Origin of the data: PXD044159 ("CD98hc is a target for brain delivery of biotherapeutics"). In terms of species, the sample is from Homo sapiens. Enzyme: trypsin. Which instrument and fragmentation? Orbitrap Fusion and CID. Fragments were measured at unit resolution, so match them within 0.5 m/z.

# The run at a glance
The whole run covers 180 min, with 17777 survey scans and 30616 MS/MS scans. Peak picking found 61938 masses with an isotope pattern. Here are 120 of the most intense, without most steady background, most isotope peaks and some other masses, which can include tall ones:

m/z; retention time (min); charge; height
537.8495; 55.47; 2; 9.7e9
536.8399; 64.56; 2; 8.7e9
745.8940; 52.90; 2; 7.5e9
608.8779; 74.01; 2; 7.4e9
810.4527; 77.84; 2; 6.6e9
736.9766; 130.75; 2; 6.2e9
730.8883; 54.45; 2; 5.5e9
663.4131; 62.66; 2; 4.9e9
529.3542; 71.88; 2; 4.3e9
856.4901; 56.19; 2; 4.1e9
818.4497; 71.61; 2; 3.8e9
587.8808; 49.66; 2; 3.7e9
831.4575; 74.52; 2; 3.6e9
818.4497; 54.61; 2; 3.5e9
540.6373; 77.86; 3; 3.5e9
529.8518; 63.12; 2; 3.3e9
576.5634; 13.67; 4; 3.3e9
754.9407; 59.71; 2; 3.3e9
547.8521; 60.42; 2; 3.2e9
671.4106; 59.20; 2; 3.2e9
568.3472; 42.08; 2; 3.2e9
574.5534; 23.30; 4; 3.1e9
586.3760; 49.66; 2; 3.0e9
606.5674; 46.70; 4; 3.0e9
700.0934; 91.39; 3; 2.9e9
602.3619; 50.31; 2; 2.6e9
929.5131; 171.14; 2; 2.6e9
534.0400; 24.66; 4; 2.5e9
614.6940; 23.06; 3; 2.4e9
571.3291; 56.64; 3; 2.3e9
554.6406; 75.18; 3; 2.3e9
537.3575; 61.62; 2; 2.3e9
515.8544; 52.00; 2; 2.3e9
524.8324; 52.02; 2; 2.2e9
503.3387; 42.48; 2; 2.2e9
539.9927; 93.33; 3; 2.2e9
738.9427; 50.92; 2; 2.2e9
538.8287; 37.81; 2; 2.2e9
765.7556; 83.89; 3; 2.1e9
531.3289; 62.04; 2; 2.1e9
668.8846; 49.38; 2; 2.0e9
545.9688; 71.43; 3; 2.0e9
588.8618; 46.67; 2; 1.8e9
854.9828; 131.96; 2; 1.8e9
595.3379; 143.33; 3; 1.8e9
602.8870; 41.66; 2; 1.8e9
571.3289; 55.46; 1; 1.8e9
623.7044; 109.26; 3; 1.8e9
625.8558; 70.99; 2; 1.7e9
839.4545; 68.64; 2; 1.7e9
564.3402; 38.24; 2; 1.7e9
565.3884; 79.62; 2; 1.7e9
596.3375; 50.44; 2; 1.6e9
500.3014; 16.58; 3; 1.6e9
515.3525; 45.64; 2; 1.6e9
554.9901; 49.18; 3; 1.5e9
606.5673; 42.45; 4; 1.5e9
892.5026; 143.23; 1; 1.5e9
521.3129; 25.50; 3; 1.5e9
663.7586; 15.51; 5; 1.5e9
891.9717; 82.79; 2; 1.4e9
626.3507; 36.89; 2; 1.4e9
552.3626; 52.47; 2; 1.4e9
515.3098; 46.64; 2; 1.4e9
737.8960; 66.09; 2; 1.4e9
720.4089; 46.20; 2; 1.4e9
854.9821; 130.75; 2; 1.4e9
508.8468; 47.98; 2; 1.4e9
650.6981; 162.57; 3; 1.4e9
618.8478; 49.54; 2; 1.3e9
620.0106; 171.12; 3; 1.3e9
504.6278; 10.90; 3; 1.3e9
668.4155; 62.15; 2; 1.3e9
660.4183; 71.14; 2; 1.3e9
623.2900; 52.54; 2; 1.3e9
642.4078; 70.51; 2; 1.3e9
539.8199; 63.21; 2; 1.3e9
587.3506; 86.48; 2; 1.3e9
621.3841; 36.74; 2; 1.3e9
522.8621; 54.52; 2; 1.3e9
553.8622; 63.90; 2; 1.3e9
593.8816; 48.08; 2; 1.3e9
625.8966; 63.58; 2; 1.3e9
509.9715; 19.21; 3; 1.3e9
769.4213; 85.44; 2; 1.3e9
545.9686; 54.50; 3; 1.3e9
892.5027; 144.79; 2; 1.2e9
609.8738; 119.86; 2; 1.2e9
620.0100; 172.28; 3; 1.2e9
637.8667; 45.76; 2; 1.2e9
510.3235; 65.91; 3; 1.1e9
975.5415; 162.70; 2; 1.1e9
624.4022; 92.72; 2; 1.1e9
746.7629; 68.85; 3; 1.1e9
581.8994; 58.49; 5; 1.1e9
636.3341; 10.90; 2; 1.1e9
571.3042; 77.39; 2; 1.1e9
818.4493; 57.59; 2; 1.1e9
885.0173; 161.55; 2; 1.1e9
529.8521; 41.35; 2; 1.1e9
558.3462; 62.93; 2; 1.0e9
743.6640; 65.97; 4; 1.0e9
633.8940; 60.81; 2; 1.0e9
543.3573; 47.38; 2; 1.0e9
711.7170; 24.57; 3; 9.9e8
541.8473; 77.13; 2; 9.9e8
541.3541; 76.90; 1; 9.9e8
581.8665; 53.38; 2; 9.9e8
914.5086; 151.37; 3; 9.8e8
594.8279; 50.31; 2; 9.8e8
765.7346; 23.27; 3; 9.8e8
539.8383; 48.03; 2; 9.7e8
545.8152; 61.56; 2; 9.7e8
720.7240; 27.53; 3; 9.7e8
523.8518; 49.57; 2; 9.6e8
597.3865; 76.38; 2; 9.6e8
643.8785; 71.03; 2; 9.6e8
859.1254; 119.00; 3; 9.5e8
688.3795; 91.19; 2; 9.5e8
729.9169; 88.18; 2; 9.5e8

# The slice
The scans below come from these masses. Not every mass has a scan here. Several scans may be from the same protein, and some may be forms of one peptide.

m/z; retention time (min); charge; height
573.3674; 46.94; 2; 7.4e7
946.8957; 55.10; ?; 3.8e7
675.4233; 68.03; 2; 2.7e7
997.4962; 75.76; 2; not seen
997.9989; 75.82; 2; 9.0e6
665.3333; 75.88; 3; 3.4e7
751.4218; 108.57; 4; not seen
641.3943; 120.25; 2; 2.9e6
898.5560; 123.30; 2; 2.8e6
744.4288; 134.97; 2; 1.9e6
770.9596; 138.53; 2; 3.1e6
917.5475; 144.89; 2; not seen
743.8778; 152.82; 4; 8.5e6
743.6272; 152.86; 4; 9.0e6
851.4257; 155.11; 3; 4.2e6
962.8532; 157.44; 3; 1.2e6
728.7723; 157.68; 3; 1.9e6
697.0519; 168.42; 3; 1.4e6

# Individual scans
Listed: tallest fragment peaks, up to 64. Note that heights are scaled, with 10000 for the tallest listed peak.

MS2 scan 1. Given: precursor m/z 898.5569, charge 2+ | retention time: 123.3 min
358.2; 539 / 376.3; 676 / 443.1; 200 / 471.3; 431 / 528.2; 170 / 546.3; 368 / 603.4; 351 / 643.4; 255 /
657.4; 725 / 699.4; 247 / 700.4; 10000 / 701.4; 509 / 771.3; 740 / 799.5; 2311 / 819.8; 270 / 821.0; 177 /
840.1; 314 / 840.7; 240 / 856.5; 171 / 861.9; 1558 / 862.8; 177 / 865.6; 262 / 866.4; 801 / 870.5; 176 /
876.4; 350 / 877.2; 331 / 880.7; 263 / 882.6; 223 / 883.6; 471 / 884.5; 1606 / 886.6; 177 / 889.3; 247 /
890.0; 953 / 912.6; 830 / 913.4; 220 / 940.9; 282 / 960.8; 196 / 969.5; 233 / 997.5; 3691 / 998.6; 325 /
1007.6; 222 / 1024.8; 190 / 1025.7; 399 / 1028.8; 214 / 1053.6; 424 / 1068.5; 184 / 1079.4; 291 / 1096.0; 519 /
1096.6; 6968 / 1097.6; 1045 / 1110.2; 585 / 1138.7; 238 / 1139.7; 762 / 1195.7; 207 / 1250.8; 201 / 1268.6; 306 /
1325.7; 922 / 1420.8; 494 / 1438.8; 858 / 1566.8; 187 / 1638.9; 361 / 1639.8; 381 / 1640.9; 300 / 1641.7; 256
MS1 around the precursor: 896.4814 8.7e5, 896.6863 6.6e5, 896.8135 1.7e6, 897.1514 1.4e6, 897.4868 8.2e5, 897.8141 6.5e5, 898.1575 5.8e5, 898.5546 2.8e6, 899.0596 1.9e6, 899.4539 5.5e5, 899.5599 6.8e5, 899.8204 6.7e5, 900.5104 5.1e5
Proposed sequence: (+229.16)-QIGENLIVPGGIK(+229.16)
Estimated confidence: near certain, 99%
Alternatives: none found
From: Dihydropyrimidinase-related protein 4 (DPYSL4, O14531)
Identified fragments: 376.3 y1 | 546.3 y3 | 603.4 y4 | 700.4 y5 | 799.5 y6 | 912.6 y7 | 1025.7 y8 | 1139.7 y9 | 1268.6 y10 | 1325.7 y11 | 1438.8 y12 | 358.2 b1 | 657.4 b4 | 771.3 b5 | 884.5 b6 | 997.5 b7 | 1096.6 b8 | 1007.6 y8-H2O | 866.4 b6-H2O | 969.5 a7 | 701.4 y5 isotope | 913.4 y7 isotope | 998.6 b7 isotope | 1097.6 b8 isotope

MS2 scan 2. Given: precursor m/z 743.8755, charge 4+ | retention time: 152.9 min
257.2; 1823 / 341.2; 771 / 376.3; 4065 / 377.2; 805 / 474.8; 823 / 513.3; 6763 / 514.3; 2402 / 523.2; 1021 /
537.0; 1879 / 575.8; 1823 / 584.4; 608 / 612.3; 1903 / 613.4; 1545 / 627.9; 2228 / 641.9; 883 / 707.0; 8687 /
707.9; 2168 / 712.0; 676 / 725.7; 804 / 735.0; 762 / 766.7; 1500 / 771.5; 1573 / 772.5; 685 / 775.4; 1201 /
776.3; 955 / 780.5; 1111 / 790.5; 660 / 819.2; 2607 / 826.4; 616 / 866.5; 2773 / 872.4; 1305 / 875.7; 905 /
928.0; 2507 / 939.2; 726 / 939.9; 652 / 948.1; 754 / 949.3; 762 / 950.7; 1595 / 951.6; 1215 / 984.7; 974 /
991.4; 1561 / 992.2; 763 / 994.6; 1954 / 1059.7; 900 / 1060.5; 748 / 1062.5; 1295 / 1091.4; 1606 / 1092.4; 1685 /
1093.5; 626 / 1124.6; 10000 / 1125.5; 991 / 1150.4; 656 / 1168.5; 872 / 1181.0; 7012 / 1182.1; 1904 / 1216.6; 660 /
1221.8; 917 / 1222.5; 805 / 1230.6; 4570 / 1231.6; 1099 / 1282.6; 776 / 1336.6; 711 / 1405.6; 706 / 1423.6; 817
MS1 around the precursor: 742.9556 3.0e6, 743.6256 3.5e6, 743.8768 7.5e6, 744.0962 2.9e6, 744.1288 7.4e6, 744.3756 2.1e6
Proposed sequence: (+229.16)-IC(+57.02)SWSLDMLSHPQ(+0.98)DSMELVHK(+229.16)
Estimated confidence: long shot, 25%
Alternatives: (+229.16)-IC(+57.02)SWSLDMLSHPQDSMELVHK(+229.16) picked at isotope +1 [long shot, 5%]
The extra dalton could be deamidation or an isotope peak.
From: Cytoplasmic dynein 1 intermediate chain 2 (DYNC1I2, Q13409), if the peptide is right
Identified fragments for the first candidate: 376.3 y1 | 513.3 y2 | 257.2 y2^2 | 612.3 y3 | 725.7 y4 | 537.0 y7^2 | 707.0 y10^2 | 819.2 y12^2 | 875.7 y13^2 | 584.4 y13^3 | 1091.4 b7 | 1222.5 b8 | 712.0 b10^2 | 780.5 b11^2 | 994.6 b15^2 | 1124.6 b17^2 | 1181.0 b18^2 | 1230.6 b19^2 | 866.5 b20^3 | 771.5 b11-H2O^2 | 1221.8 b19-H2O^2 | 377.2 y1 isotope | 514.3 y2 isotope

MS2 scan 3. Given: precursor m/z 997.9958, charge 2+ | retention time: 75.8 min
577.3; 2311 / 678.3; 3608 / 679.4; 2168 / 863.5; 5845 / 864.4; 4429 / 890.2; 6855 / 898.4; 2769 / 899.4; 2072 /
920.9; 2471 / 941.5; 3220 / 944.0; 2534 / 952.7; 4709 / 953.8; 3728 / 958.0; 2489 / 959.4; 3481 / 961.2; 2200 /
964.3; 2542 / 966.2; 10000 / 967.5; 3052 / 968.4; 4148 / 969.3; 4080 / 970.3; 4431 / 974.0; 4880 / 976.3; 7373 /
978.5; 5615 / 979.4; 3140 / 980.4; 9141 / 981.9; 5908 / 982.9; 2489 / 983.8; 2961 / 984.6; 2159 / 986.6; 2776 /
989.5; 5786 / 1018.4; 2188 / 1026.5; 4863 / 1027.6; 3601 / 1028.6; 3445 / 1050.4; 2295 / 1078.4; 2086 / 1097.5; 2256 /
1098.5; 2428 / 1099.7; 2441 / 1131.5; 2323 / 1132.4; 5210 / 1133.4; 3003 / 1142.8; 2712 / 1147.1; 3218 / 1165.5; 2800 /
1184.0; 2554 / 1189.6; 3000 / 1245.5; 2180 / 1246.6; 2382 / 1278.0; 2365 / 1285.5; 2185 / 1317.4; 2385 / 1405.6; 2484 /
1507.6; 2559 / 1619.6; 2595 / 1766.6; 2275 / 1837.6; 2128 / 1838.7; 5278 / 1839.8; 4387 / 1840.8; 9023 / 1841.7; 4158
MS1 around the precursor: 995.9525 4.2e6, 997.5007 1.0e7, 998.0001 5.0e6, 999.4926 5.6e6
Proposed sequence: none found

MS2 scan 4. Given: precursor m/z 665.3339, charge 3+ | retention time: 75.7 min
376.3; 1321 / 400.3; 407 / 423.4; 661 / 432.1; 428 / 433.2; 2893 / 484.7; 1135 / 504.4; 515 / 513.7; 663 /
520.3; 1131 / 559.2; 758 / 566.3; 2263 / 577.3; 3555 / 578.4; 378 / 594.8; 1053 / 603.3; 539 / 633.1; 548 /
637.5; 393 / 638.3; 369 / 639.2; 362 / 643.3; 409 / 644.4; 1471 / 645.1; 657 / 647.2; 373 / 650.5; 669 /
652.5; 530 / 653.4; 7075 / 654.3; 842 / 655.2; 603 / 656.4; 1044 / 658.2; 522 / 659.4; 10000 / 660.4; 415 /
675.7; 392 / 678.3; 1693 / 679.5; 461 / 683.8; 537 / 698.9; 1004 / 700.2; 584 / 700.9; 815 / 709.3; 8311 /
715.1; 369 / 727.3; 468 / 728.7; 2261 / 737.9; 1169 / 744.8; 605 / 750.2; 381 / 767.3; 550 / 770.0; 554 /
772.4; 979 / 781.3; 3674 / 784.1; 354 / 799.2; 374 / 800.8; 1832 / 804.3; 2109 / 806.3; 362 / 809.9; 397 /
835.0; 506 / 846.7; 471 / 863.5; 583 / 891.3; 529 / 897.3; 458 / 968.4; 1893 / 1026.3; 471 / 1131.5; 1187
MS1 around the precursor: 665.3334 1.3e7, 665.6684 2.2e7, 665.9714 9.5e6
Proposed sequence: (+229.16)-GMATC(+57.02)FAYGQTGSGK(+229.16)
Estimated confidence: near certain, 99%
Alternatives: none found
From: Kinesin-like protein KIF2A (KIF2A, O00139) (or a close relative)
Identified fragments: 376.3 y1 | 433.2 y2 | 520.3 y3 | 577.3 y4 | 678.3 y5 | 806.3 y6 | 863.5 y7 | 513.7 y8^2 | 897.3 b6 | 968.4 b7 | 484.7 b7^2 | 1131.5 b8 | 566.3 b8^2 | 594.8 b9^2 | 709.3 b11^2 | 737.9 b12^2 | 781.3 b13^2 | 809.9 b14^2 | 728.7 b12-H2O^2 | 772.4 b13-H2O^2 | 800.8 b14-H2O^2 | 578.4 y4 isotope

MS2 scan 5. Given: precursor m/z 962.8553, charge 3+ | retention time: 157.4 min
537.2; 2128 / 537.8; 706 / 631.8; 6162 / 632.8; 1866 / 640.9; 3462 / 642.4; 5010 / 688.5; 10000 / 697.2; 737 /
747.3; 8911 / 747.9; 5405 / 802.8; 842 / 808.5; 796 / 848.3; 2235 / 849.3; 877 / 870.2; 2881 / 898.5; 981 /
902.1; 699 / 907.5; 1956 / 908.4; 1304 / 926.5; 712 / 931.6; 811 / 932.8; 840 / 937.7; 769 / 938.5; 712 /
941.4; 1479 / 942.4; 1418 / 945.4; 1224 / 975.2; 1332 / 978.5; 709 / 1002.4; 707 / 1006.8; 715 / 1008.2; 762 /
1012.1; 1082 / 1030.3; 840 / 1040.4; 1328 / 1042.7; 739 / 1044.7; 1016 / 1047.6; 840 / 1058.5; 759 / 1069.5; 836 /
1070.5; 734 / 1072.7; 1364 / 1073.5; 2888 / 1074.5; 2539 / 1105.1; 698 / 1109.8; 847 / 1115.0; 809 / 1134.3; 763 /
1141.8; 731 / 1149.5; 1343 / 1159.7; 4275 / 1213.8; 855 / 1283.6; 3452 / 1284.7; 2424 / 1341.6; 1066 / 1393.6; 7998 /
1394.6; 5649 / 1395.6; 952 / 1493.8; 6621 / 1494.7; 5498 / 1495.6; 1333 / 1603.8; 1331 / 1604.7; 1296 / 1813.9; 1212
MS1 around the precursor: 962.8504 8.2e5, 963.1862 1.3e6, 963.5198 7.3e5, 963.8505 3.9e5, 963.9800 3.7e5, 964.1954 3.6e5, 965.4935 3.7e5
Proposed sequence: (+229.16)-SEFSQVASNTIPLPLPQPNTC(+57.02)K(+229.16)
Estimated confidence: very likely, 90%
Alternatives: none found
From: Fibulin-2 (FBLN2, P98095)
Identified fragments: 848.3 y5 | 1073.5 y7 | 537.2 y7^2 | 1283.6 y9 | 642.4 y9^2 | 1493.8 y11 | 747.3 y11^2 | 1040.4 y17^2 | 808.5 b5 | 907.5 b6 | 978.5 b7 | 640.9 b10^2 | 1393.6 b11 | 697.2 b11^2 | 1603.8 b13 | 802.8 b13^2 | 1813.9 b15 | 1047.6 b8-H2O | 688.5 b11-H2O^2 | 898.5 b15-H2O^2 | 849.3 y5 isotope | 908.4 b6 isotope | 1284.7 y9 isotope | 1394.6 b11 isotope | 1494.7 y11 isotope | 1604.7 b13 isotope

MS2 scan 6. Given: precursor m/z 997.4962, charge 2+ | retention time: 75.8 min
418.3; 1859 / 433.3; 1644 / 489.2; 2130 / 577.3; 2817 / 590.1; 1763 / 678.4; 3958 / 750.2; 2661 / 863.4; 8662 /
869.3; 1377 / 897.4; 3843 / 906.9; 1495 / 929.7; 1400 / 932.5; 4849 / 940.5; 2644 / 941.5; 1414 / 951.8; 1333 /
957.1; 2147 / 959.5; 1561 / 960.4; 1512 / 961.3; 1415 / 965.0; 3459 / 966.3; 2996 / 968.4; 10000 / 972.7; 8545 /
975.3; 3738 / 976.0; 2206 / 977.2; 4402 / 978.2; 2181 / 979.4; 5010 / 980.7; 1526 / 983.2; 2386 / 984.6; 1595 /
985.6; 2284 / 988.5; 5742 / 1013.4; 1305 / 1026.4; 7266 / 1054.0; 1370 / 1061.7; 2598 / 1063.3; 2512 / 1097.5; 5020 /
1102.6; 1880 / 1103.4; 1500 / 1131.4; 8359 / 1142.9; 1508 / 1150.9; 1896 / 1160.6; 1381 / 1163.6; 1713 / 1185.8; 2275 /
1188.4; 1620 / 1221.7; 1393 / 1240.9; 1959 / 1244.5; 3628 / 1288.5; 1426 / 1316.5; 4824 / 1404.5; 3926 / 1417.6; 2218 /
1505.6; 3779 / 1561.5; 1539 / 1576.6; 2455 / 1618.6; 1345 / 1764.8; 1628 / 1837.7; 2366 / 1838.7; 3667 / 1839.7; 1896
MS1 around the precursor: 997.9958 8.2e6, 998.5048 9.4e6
Same neutral mass as scan 4, in a different charge state and at about the same time. The peaks in common include that scan's b6, b7, b8, y2, y4, y5 and y7.
Proposed sequence: (+229.16)-GMATC(+57.02)FAYGQTGSGK(+229.16)
Estimated confidence: near certain, 99%
Alternatives: none found
From: Kinesin-like protein KIF2A (KIF2A, O00139) (or a close relative)
Identified fragments: 433.3 y2 | 577.3 y4 | 678.4 y5 | 863.4 y7 | 1026.4 y8 | 1097.5 y9 | 1244.5 y10 | 1404.5 y11 | 1505.6 y12 | 1576.6 y13 | 418.3 b2 | 489.2 b3 | 590.1 b4 | 750.2 b5 | 897.4 b6 | 968.4 b7 | 1131.4 b8 | 1188.4 b9 | 1316.5 b10 | 1417.6 b11 | 1561.5 b13 | 1618.6 b14 | 869.3 a6 | 1288.5 a10 | 988.5 p-H2O^2

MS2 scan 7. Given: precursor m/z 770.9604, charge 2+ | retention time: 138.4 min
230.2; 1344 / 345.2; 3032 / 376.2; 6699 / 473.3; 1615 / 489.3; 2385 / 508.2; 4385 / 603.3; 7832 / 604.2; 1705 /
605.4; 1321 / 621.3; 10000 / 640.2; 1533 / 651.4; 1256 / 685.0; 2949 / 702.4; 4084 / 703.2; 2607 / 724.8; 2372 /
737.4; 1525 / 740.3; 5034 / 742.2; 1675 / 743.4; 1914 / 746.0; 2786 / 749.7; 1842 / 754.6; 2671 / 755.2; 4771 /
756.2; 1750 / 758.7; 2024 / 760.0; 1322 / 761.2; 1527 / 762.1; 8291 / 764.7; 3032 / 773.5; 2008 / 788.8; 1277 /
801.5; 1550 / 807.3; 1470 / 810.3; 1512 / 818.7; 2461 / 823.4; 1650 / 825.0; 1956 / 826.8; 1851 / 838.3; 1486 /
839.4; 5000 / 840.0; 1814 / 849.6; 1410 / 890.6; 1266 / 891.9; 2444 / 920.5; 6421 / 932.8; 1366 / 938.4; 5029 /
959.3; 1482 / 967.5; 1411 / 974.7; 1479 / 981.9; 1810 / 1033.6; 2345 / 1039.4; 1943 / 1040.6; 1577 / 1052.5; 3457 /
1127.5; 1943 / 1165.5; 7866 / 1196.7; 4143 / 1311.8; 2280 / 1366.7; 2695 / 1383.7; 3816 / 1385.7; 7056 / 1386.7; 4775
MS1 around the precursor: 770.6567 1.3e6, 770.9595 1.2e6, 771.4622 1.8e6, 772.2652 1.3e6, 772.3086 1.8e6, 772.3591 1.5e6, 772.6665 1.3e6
Proposed sequence: (+229.16)-DYLFAVNIK(+229.16)
Estimated confidence: near certain, 99%
Alternatives: none found
From: Cap-specific mRNA (nucleoside-2'-O-)-methyltransferase 1 (CMTR1, Q8N1G2)
Identified fragments: 376.2 y1 | 489.3 y2 | 603.3 y3 | 702.4 y4 | 773.5 y5 | 920.5 y6 | 1033.6 y7 | 1196.7 y8 | 345.2 b1 | 508.2 b2 | 621.3 b3 | 839.4 b5 | 938.4 b6 | 1052.5 b7 | 1165.5 b8 | 762.1 p-H2O^2 | 604.2 y3 isotope

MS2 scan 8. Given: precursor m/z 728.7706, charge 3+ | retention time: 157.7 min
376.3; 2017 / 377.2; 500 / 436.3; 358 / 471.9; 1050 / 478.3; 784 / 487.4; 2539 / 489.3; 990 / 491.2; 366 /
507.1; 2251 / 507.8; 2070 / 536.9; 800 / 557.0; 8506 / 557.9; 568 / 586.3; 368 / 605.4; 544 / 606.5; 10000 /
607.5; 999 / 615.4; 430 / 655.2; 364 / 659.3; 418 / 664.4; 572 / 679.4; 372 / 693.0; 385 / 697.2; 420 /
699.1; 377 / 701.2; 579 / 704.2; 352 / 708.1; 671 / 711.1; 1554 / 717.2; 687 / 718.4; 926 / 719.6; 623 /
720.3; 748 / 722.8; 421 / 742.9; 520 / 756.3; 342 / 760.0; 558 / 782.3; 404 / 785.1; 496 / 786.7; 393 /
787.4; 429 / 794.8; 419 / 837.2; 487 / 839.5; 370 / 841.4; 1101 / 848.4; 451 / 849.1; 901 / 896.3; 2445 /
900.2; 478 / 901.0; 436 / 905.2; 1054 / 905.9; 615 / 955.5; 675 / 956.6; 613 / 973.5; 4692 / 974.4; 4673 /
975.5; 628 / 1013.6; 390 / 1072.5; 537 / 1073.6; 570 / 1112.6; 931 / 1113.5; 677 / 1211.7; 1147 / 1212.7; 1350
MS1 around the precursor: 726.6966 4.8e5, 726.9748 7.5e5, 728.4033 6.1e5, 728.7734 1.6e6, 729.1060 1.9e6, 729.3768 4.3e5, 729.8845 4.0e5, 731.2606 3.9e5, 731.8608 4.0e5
Proposed sequence: (+229.16)-ELQSLAAAVVPSAQTLK(+229.16)
Estimated confidence: near certain, 99%
Alternatives: none found
From: cGMP-specific 3',5'-cyclic phosphodiesterase (PDE5A, O76074)
Identified fragments: 376.3 y1 | 489.3 y2 | 718.4 y4 | 973.5 y7 | 487.4 y7^2 | 1072.5 y8 | 536.9 y8^2 | 586.3 y9^2 | 693.0 y12^2 | 471.9 b7^2 | 1013.6 b8 | 507.1 b8^2 | 1112.6 b9 | 557.0 b9^2 | 1211.7 b10 | 606.5 b10^2 | 905.2 b16^2 | 955.5 y7-H2O | 377.2 y1 isotope | 1113.5 b9 isotope

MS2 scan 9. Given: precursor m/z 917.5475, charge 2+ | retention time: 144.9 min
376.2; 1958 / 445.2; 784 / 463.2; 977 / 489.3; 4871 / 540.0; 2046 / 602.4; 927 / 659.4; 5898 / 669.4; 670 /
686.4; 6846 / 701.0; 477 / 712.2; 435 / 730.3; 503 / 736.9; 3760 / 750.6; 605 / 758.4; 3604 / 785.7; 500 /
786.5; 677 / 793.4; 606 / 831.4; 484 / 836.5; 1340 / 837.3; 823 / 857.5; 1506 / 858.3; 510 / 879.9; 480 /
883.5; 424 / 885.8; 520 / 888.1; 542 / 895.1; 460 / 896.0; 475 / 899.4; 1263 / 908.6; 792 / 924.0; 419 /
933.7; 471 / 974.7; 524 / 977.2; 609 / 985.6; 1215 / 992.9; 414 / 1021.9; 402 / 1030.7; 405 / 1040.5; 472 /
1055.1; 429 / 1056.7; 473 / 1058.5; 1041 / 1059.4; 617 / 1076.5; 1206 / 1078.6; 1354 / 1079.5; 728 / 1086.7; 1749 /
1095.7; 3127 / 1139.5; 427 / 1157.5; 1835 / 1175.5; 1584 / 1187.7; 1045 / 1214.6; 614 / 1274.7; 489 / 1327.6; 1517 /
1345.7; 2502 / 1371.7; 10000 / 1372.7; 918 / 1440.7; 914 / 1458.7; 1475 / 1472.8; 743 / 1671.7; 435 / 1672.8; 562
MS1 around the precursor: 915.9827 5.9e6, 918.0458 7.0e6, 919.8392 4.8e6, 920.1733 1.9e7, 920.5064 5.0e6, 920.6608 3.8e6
Proposed sequence: FTITPSTTQVVGILK(+229.16)
Estimated confidence: near certain, 99%
Alternatives: none found
From: F-actin-capping protein subunit alpha-2 (CAPZA2, P47755)
Identified fragments: 376.2 y1 | 489.3 y2 | 602.4 y3 | 659.4 y4 | 758.4 y5 | 857.5 y6 | 985.6 y7 | 1086.7 y8 | 1187.7 y9 | 1274.7 y10 | 1371.7 y11 | 686.4 y11^2 | 1472.8 y12 | 736.9 y12^2 | 793.4 y13^2 | 463.2 b4 | 1076.5 b10 | 1175.5 b11 | 1345.7 b13 | 1458.7 b14 | 445.2 b4-H2O | 730.3 b7-H2O | 831.4 b8-H2O | 1058.5 b10-H2O | 1157.5 b11-H2O | 1214.6 b12-H2O | 1327.6 b13-H2O | 1440.7 b14-H2O | 908.6 p-H2O^2 | 1059.4 b10-H2O isotope | 1372.7 y11 isotope

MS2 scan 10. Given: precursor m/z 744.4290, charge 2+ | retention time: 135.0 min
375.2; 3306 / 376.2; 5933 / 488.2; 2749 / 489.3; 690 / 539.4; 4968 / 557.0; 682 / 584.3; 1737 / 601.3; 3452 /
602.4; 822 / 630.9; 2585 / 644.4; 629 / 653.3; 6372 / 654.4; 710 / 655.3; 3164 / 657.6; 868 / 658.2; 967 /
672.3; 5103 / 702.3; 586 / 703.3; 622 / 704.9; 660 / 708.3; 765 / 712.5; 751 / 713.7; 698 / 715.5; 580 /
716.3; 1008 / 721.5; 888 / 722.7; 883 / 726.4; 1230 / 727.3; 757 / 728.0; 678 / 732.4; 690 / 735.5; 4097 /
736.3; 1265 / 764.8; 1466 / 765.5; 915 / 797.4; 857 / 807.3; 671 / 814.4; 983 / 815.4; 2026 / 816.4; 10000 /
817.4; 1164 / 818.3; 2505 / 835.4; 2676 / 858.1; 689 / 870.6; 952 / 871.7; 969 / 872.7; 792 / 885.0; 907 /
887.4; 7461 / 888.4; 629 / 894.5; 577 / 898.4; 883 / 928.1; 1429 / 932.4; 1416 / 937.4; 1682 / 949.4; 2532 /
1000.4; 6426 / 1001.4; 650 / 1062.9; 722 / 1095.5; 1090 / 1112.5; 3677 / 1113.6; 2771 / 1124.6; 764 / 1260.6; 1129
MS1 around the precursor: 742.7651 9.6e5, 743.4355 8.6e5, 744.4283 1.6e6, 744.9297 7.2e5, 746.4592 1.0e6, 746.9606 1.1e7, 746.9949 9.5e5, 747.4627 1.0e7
Proposed sequence: NLFILAYNYK(+229.16)
Estimated confidence: near certain, 99%
Alternatives: none found
From: Fatty acid CoA ligase Acsl3 (ACSL3, O95573)
Identified fragments: 376.2 y1 | 539.4 y2 | 653.3 y3 | 816.4 y4 | 887.4 y5 | 1000.4 y6 | 1113.6 y7 | 1260.6 y8 | 630.9 y8^2 | 375.2 b3 | 488.2 b4 | 601.3 b5 | 672.3 b6 | 835.4 b7 | 949.4 b8 | 1112.5 b9 | 584.3 b5-NH3 | 655.3 b6-NH3 | 818.3 b7-NH3 | 932.4 b8-NH3 | 1095.5 b9-NH3 | 644.4 a6 | 735.5 p-H2O^2 | 489.3 b4 isotope | 602.4 b5 isotope | 817.4 y4 isotope | 888.4 y5 isotope | 1001.4 y6 isotope

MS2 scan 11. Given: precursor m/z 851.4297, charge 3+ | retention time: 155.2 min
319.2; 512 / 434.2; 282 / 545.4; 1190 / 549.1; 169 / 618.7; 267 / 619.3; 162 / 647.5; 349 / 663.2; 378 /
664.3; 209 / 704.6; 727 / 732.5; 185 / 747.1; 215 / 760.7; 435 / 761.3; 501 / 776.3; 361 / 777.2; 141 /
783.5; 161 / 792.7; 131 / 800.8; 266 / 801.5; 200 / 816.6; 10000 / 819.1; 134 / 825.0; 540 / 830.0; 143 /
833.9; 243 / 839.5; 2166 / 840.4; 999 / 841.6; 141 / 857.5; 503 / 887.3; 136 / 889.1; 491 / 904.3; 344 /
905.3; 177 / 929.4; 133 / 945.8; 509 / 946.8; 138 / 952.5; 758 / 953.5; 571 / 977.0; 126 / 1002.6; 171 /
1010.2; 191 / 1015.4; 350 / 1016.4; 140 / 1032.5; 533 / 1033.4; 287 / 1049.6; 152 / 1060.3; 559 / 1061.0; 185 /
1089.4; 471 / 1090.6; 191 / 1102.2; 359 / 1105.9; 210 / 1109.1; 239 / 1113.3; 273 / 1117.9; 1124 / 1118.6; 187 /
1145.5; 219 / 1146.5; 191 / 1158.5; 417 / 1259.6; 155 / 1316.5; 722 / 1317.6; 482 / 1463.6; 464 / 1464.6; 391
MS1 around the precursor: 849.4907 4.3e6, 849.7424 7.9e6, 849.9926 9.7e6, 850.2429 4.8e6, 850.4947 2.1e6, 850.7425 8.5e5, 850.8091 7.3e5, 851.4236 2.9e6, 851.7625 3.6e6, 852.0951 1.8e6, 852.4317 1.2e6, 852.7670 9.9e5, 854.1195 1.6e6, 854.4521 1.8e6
Proposed sequence: (+229.16)-IFFSDIHFGNIQQINDDGSR
Estimated confidence: near certain, 99%
Alternatives: none found
From: Prolow-density lipoprotein receptor-related protein 1 (LRP1, Q07954)
Identified fragments: 319.2 y3 | 434.2 y4 | 663.2 y6 | 776.3 y7 | 904.3 y8 | 1032.5 y9 | 1145.5 y10 | 1259.6 y11 | 1316.5 y12 | 1463.6 y13 | 800.8 y14^2 | 857.5 y15^2 | 839.5 b5 | 952.5 b6 | 545.4 b7^2 | 647.5 b9^2 | 704.6 b10^2 | 825.0 b12^2 | 889.1 b13^2 | 1060.3 b16^2 | 1117.9 b17^2 | 1015.4 y9-NH3 | 816.6 b12-NH3^2 | 664.3 y6 isotope | 777.2 y7 isotope | 840.4 b5 isotope | 905.3 y8 isotope | 953.5 b6 isotope | 1016.4 y9-NH3 isotope | 1033.4 y9 isotope | 1146.5 y10 isotope | 1317.6 y12 isotope | 1464.6 y13 isotope

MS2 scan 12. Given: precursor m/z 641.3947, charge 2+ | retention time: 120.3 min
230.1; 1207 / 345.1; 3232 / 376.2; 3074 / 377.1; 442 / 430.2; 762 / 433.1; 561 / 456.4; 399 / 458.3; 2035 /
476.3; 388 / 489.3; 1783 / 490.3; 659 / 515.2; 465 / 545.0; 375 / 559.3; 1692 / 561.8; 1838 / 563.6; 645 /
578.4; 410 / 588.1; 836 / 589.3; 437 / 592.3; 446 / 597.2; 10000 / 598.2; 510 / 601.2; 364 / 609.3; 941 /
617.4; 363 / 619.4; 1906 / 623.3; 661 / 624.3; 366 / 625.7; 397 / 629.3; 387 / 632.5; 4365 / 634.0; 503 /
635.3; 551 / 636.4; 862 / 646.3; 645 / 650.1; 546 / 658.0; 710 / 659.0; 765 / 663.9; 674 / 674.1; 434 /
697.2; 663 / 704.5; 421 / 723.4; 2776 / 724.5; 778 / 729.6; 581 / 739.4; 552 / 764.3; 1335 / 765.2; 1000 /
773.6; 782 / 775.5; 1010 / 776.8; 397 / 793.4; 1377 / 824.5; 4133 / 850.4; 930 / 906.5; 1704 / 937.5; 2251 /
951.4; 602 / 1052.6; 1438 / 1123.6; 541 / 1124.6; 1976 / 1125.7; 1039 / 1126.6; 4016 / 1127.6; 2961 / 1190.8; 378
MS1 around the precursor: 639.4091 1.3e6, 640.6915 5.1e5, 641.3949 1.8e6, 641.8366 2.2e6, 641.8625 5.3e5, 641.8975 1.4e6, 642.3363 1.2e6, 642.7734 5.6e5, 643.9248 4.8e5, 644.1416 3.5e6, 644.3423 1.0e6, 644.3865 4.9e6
Proposed sequence: (+229.16)-DITSFLK(+229.16)
Estimated confidence: near certain, 99%
Alternatives: none found
From: Cytochrome P450 2U1 (CYP2U1, Q7Z449)
Identified fragments: 376.2 y1 | 489.3 y2 | 636.4 y3 | 723.4 y4 | 824.5 y5 | 937.5 y6 | 345.1 b1 | 458.3 b2 | 559.3 b3 | 646.3 b4 | 793.4 b5 | 906.5 b6 | 619.4 y3-NH3 | 775.5 b5-H2O | 430.2 a2 | 632.5 p-H2O^2 | 377.1 y1 isotope | 490.3 y2 isotope | 724.5 y4 isotope

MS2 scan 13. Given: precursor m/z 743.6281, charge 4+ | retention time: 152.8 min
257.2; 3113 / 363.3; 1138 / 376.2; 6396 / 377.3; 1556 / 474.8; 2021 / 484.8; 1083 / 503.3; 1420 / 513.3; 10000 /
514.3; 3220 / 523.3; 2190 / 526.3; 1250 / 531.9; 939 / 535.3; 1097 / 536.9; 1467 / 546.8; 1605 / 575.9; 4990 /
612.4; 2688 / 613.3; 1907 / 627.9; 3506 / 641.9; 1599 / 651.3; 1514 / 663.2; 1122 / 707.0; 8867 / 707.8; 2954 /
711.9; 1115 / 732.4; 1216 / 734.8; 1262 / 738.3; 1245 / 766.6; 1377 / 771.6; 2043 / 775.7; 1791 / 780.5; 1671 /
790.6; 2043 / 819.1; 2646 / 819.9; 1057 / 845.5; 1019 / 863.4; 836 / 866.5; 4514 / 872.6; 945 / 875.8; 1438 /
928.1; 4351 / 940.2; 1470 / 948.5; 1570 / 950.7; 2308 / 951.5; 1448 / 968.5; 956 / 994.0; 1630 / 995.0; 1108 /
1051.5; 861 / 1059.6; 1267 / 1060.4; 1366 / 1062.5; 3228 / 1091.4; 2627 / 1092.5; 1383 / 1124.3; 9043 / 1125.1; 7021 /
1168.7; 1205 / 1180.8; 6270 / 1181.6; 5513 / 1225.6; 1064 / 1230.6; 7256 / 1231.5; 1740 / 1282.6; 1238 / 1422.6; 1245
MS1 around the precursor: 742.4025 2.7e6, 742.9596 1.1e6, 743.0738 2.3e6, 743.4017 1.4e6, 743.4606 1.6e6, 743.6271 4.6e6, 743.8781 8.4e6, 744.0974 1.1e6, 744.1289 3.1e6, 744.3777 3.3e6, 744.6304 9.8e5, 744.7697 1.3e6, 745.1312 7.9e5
Proposed sequence: (+229.16)-IC(+57.02)SWSLDMLSHPQDSMELVHK(+229.16)
Estimated confidence: near certain, 99%
Alternatives: none found
From: Cytoplasmic dynein 1 intermediate chain 2 (DYNC1I2, Q13409)
Identified fragments: 376.2 y1 | 513.3 y2 | 257.2 y2^2 | 612.4 y3 | 363.3 y4^2 | 536.9 y7^2 | 707.0 y10^2 | 775.7 y11^2 | 819.1 y12^2 | 875.8 y13^2 | 627.9 y14^3 | 503.3 b2 | 863.4 b5 | 1091.4 b7 | 1422.6 b10 | 711.9 b10^2 | 780.5 b11^2 | 950.7 b14^2 | 994.0 b15^2 | 1059.6 b16^2 | 1124.3 b17^2 | 1180.8 b18^2 | 968.5 y6-NH3 | 771.6 b11-H2O^2 | 948.5 a6 | 866.5 y13-H2O^2 or b20^3 | 377.3 y1 isotope | 514.3 y2 isotope | 1092.5 b7 isotope

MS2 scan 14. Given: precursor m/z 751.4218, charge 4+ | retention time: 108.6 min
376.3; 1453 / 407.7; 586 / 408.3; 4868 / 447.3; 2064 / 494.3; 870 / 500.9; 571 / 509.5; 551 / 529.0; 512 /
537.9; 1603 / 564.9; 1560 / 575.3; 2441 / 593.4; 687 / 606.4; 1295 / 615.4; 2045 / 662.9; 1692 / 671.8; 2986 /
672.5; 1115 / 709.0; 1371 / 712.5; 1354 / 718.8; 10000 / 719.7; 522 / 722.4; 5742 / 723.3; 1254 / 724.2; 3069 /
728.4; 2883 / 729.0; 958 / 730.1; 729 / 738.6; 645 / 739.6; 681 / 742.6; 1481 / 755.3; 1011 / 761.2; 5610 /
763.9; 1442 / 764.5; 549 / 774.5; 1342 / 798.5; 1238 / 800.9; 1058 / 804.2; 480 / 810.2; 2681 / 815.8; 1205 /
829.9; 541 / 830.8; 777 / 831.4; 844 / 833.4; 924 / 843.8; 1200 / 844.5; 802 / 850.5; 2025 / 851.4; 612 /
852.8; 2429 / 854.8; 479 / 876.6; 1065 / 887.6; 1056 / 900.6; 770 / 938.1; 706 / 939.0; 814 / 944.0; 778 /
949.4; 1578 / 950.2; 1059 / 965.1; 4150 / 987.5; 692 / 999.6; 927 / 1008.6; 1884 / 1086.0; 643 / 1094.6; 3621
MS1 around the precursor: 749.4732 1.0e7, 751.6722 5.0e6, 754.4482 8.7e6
Proposed sequence: (+229.16)-K(+229.16)IDGQQTIIAC(+57.02)IESHQFQAK(+229.16)
Estimated confidence: near certain, 99%
Alternatives: none found
From: F-actin-capping protein subunit alpha-2 (CAPZA2, P47755)
Identified fragments: 376.3 y1 | 447.3 y2 | 575.3 y3 | 722.4 y4 | 850.5 y5 | 987.5 y6 | 494.3 y6^2 | 537.9 y7^2 | 774.5 y11^2 | 831.4 y12^2 | 887.6 y13^2 | 938.1 y14^2 | 1094.6 y17^2 | 408.3 b3^2 | 500.9 b5^2 | 564.9 b6^2 | 615.4 b7^2 | 728.4 b9^2 | 763.9 b10^2 | 843.8 b11^2 | 900.6 b12^2 | 965.1 b13^2 | 1008.6 b14^2 | 718.8 b15^3 | 761.2 b16^3 | 833.4 y5-NH3 | 798.5 b3-NH3 | 999.6 b14-H2O^2 | 672.5 a2 | 723.3 y4 isotope | 851.4 y5 isotope

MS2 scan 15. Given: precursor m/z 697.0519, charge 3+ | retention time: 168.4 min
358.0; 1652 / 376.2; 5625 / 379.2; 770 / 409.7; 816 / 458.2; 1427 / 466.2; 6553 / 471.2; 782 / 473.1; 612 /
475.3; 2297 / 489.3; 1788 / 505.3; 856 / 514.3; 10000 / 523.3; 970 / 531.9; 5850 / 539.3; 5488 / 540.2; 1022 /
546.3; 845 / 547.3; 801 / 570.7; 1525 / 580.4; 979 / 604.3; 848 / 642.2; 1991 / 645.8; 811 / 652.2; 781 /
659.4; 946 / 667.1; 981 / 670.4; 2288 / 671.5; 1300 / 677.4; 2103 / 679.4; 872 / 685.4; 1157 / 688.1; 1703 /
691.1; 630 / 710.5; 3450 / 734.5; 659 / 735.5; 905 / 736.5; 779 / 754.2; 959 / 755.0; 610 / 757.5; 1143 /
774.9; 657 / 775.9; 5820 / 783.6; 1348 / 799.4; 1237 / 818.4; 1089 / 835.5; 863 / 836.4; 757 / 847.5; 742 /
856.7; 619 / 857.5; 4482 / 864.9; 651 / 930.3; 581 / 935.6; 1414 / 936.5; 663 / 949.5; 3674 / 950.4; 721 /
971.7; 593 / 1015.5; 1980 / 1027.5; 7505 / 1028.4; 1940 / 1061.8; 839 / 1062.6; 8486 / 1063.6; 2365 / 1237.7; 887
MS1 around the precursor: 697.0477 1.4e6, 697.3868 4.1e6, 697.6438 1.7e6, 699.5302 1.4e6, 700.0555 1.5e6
Proposed sequence: (+229.16)-YQTITILPMEMYK(+229.16)
Estimated confidence: near certain, 99%
Alternatives: none found
From: Disabled homolog 2-interacting protein (DAB2IP, Q5VWQ8)
Identified fragments: 376.2 y1 | 539.3 y2 | 670.4 y3 | 799.4 y4 | 930.3 y5 | 1027.5 y6 | 514.3 y6^2 | 570.7 y7^2 | 734.5 y10^2 | 735.5 b4 | 949.5 b6 | 475.3 b6^2 | 1062.6 b7 | 531.9 b7^2 | 580.4 b8^2 | 645.8 b9^2 | 710.5 b10^2 | 775.9 b11^2 | 857.5 b12^2 | 652.2 y3-H2O | 505.3 y6-H2O^2 | 604.3 b3-H2O | 818.4 b5-H2O | 691.1 p-H2O^3 | 540.2 y2 isotope | 671.5 y3 isotope | 950.4 b6 isotope | 1028.4 y6 isotope | 1063.6 b7 isotope

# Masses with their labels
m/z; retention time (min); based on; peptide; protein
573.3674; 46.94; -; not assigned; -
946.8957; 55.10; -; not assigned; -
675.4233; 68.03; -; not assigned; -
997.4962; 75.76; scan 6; (+229.16)-GMATC(+57.02)FAYGQTGSGK(+229.16); KIF2A (or a close relative)
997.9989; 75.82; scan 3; not assigned; -
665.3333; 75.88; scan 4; (+229.16)-GMATC(+57.02)FAYGQTGSGK(+229.16); KIF2A (or a close relative)
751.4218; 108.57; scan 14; (+229.16)-K(+229.16)IDGQQTIIAC(+57.02)IESHQFQAK(+229.16); CAPZA2
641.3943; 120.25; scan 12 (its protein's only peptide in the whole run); (+229.16)-DITSFLK(+229.16); CYP2U1 (rests on one peptide)
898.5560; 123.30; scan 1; (+229.16)-QIGENLIVPGGIK(+229.16); DPYSL4
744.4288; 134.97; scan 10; NLFILAYNYK(+229.16); ACSL3
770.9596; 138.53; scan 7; (+229.16)-DYLFAVNIK(+229.16); CMTR1
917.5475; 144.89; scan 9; FTITPSTTQVVGILK(+229.16); CAPZA2
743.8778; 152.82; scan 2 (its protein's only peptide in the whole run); (+229.16)-IC(+57.02)SWSLDMLSHPQ(+0.98)DSMELVHK(+229.16) (only a guess); DYNC1I2, if the peptide is right (rests on one peptide)
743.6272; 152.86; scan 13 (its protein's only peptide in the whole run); (+229.16)-IC(+57.02)SWSLDMLSHPQDSMELVHK(+229.16); DYNC1I2 (rests on one peptide)
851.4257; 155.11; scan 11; (+229.16)-IFFSDIHFGNIQQINDDGSR; LRP1
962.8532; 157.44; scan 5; (+229.16)-SEFSQVASNTIPLPLPQPNTC(+57.02)K(+229.16); FBLN2
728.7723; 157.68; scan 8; (+229.16)-ELQSLAAAVVPSAQTLK(+229.16); PDE5A
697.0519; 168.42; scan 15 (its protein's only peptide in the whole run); (+229.16)-YQTITILPMEMYK(+229.16); DAB2IP (rests on one peptide)

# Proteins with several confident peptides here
- Scans 9 and 14: 2 peptides of F-actin-capping protein subunit alpha-2 (CAPZA2, P47755). These scans cover residues 147-166 and 179-193 of its 286 residues.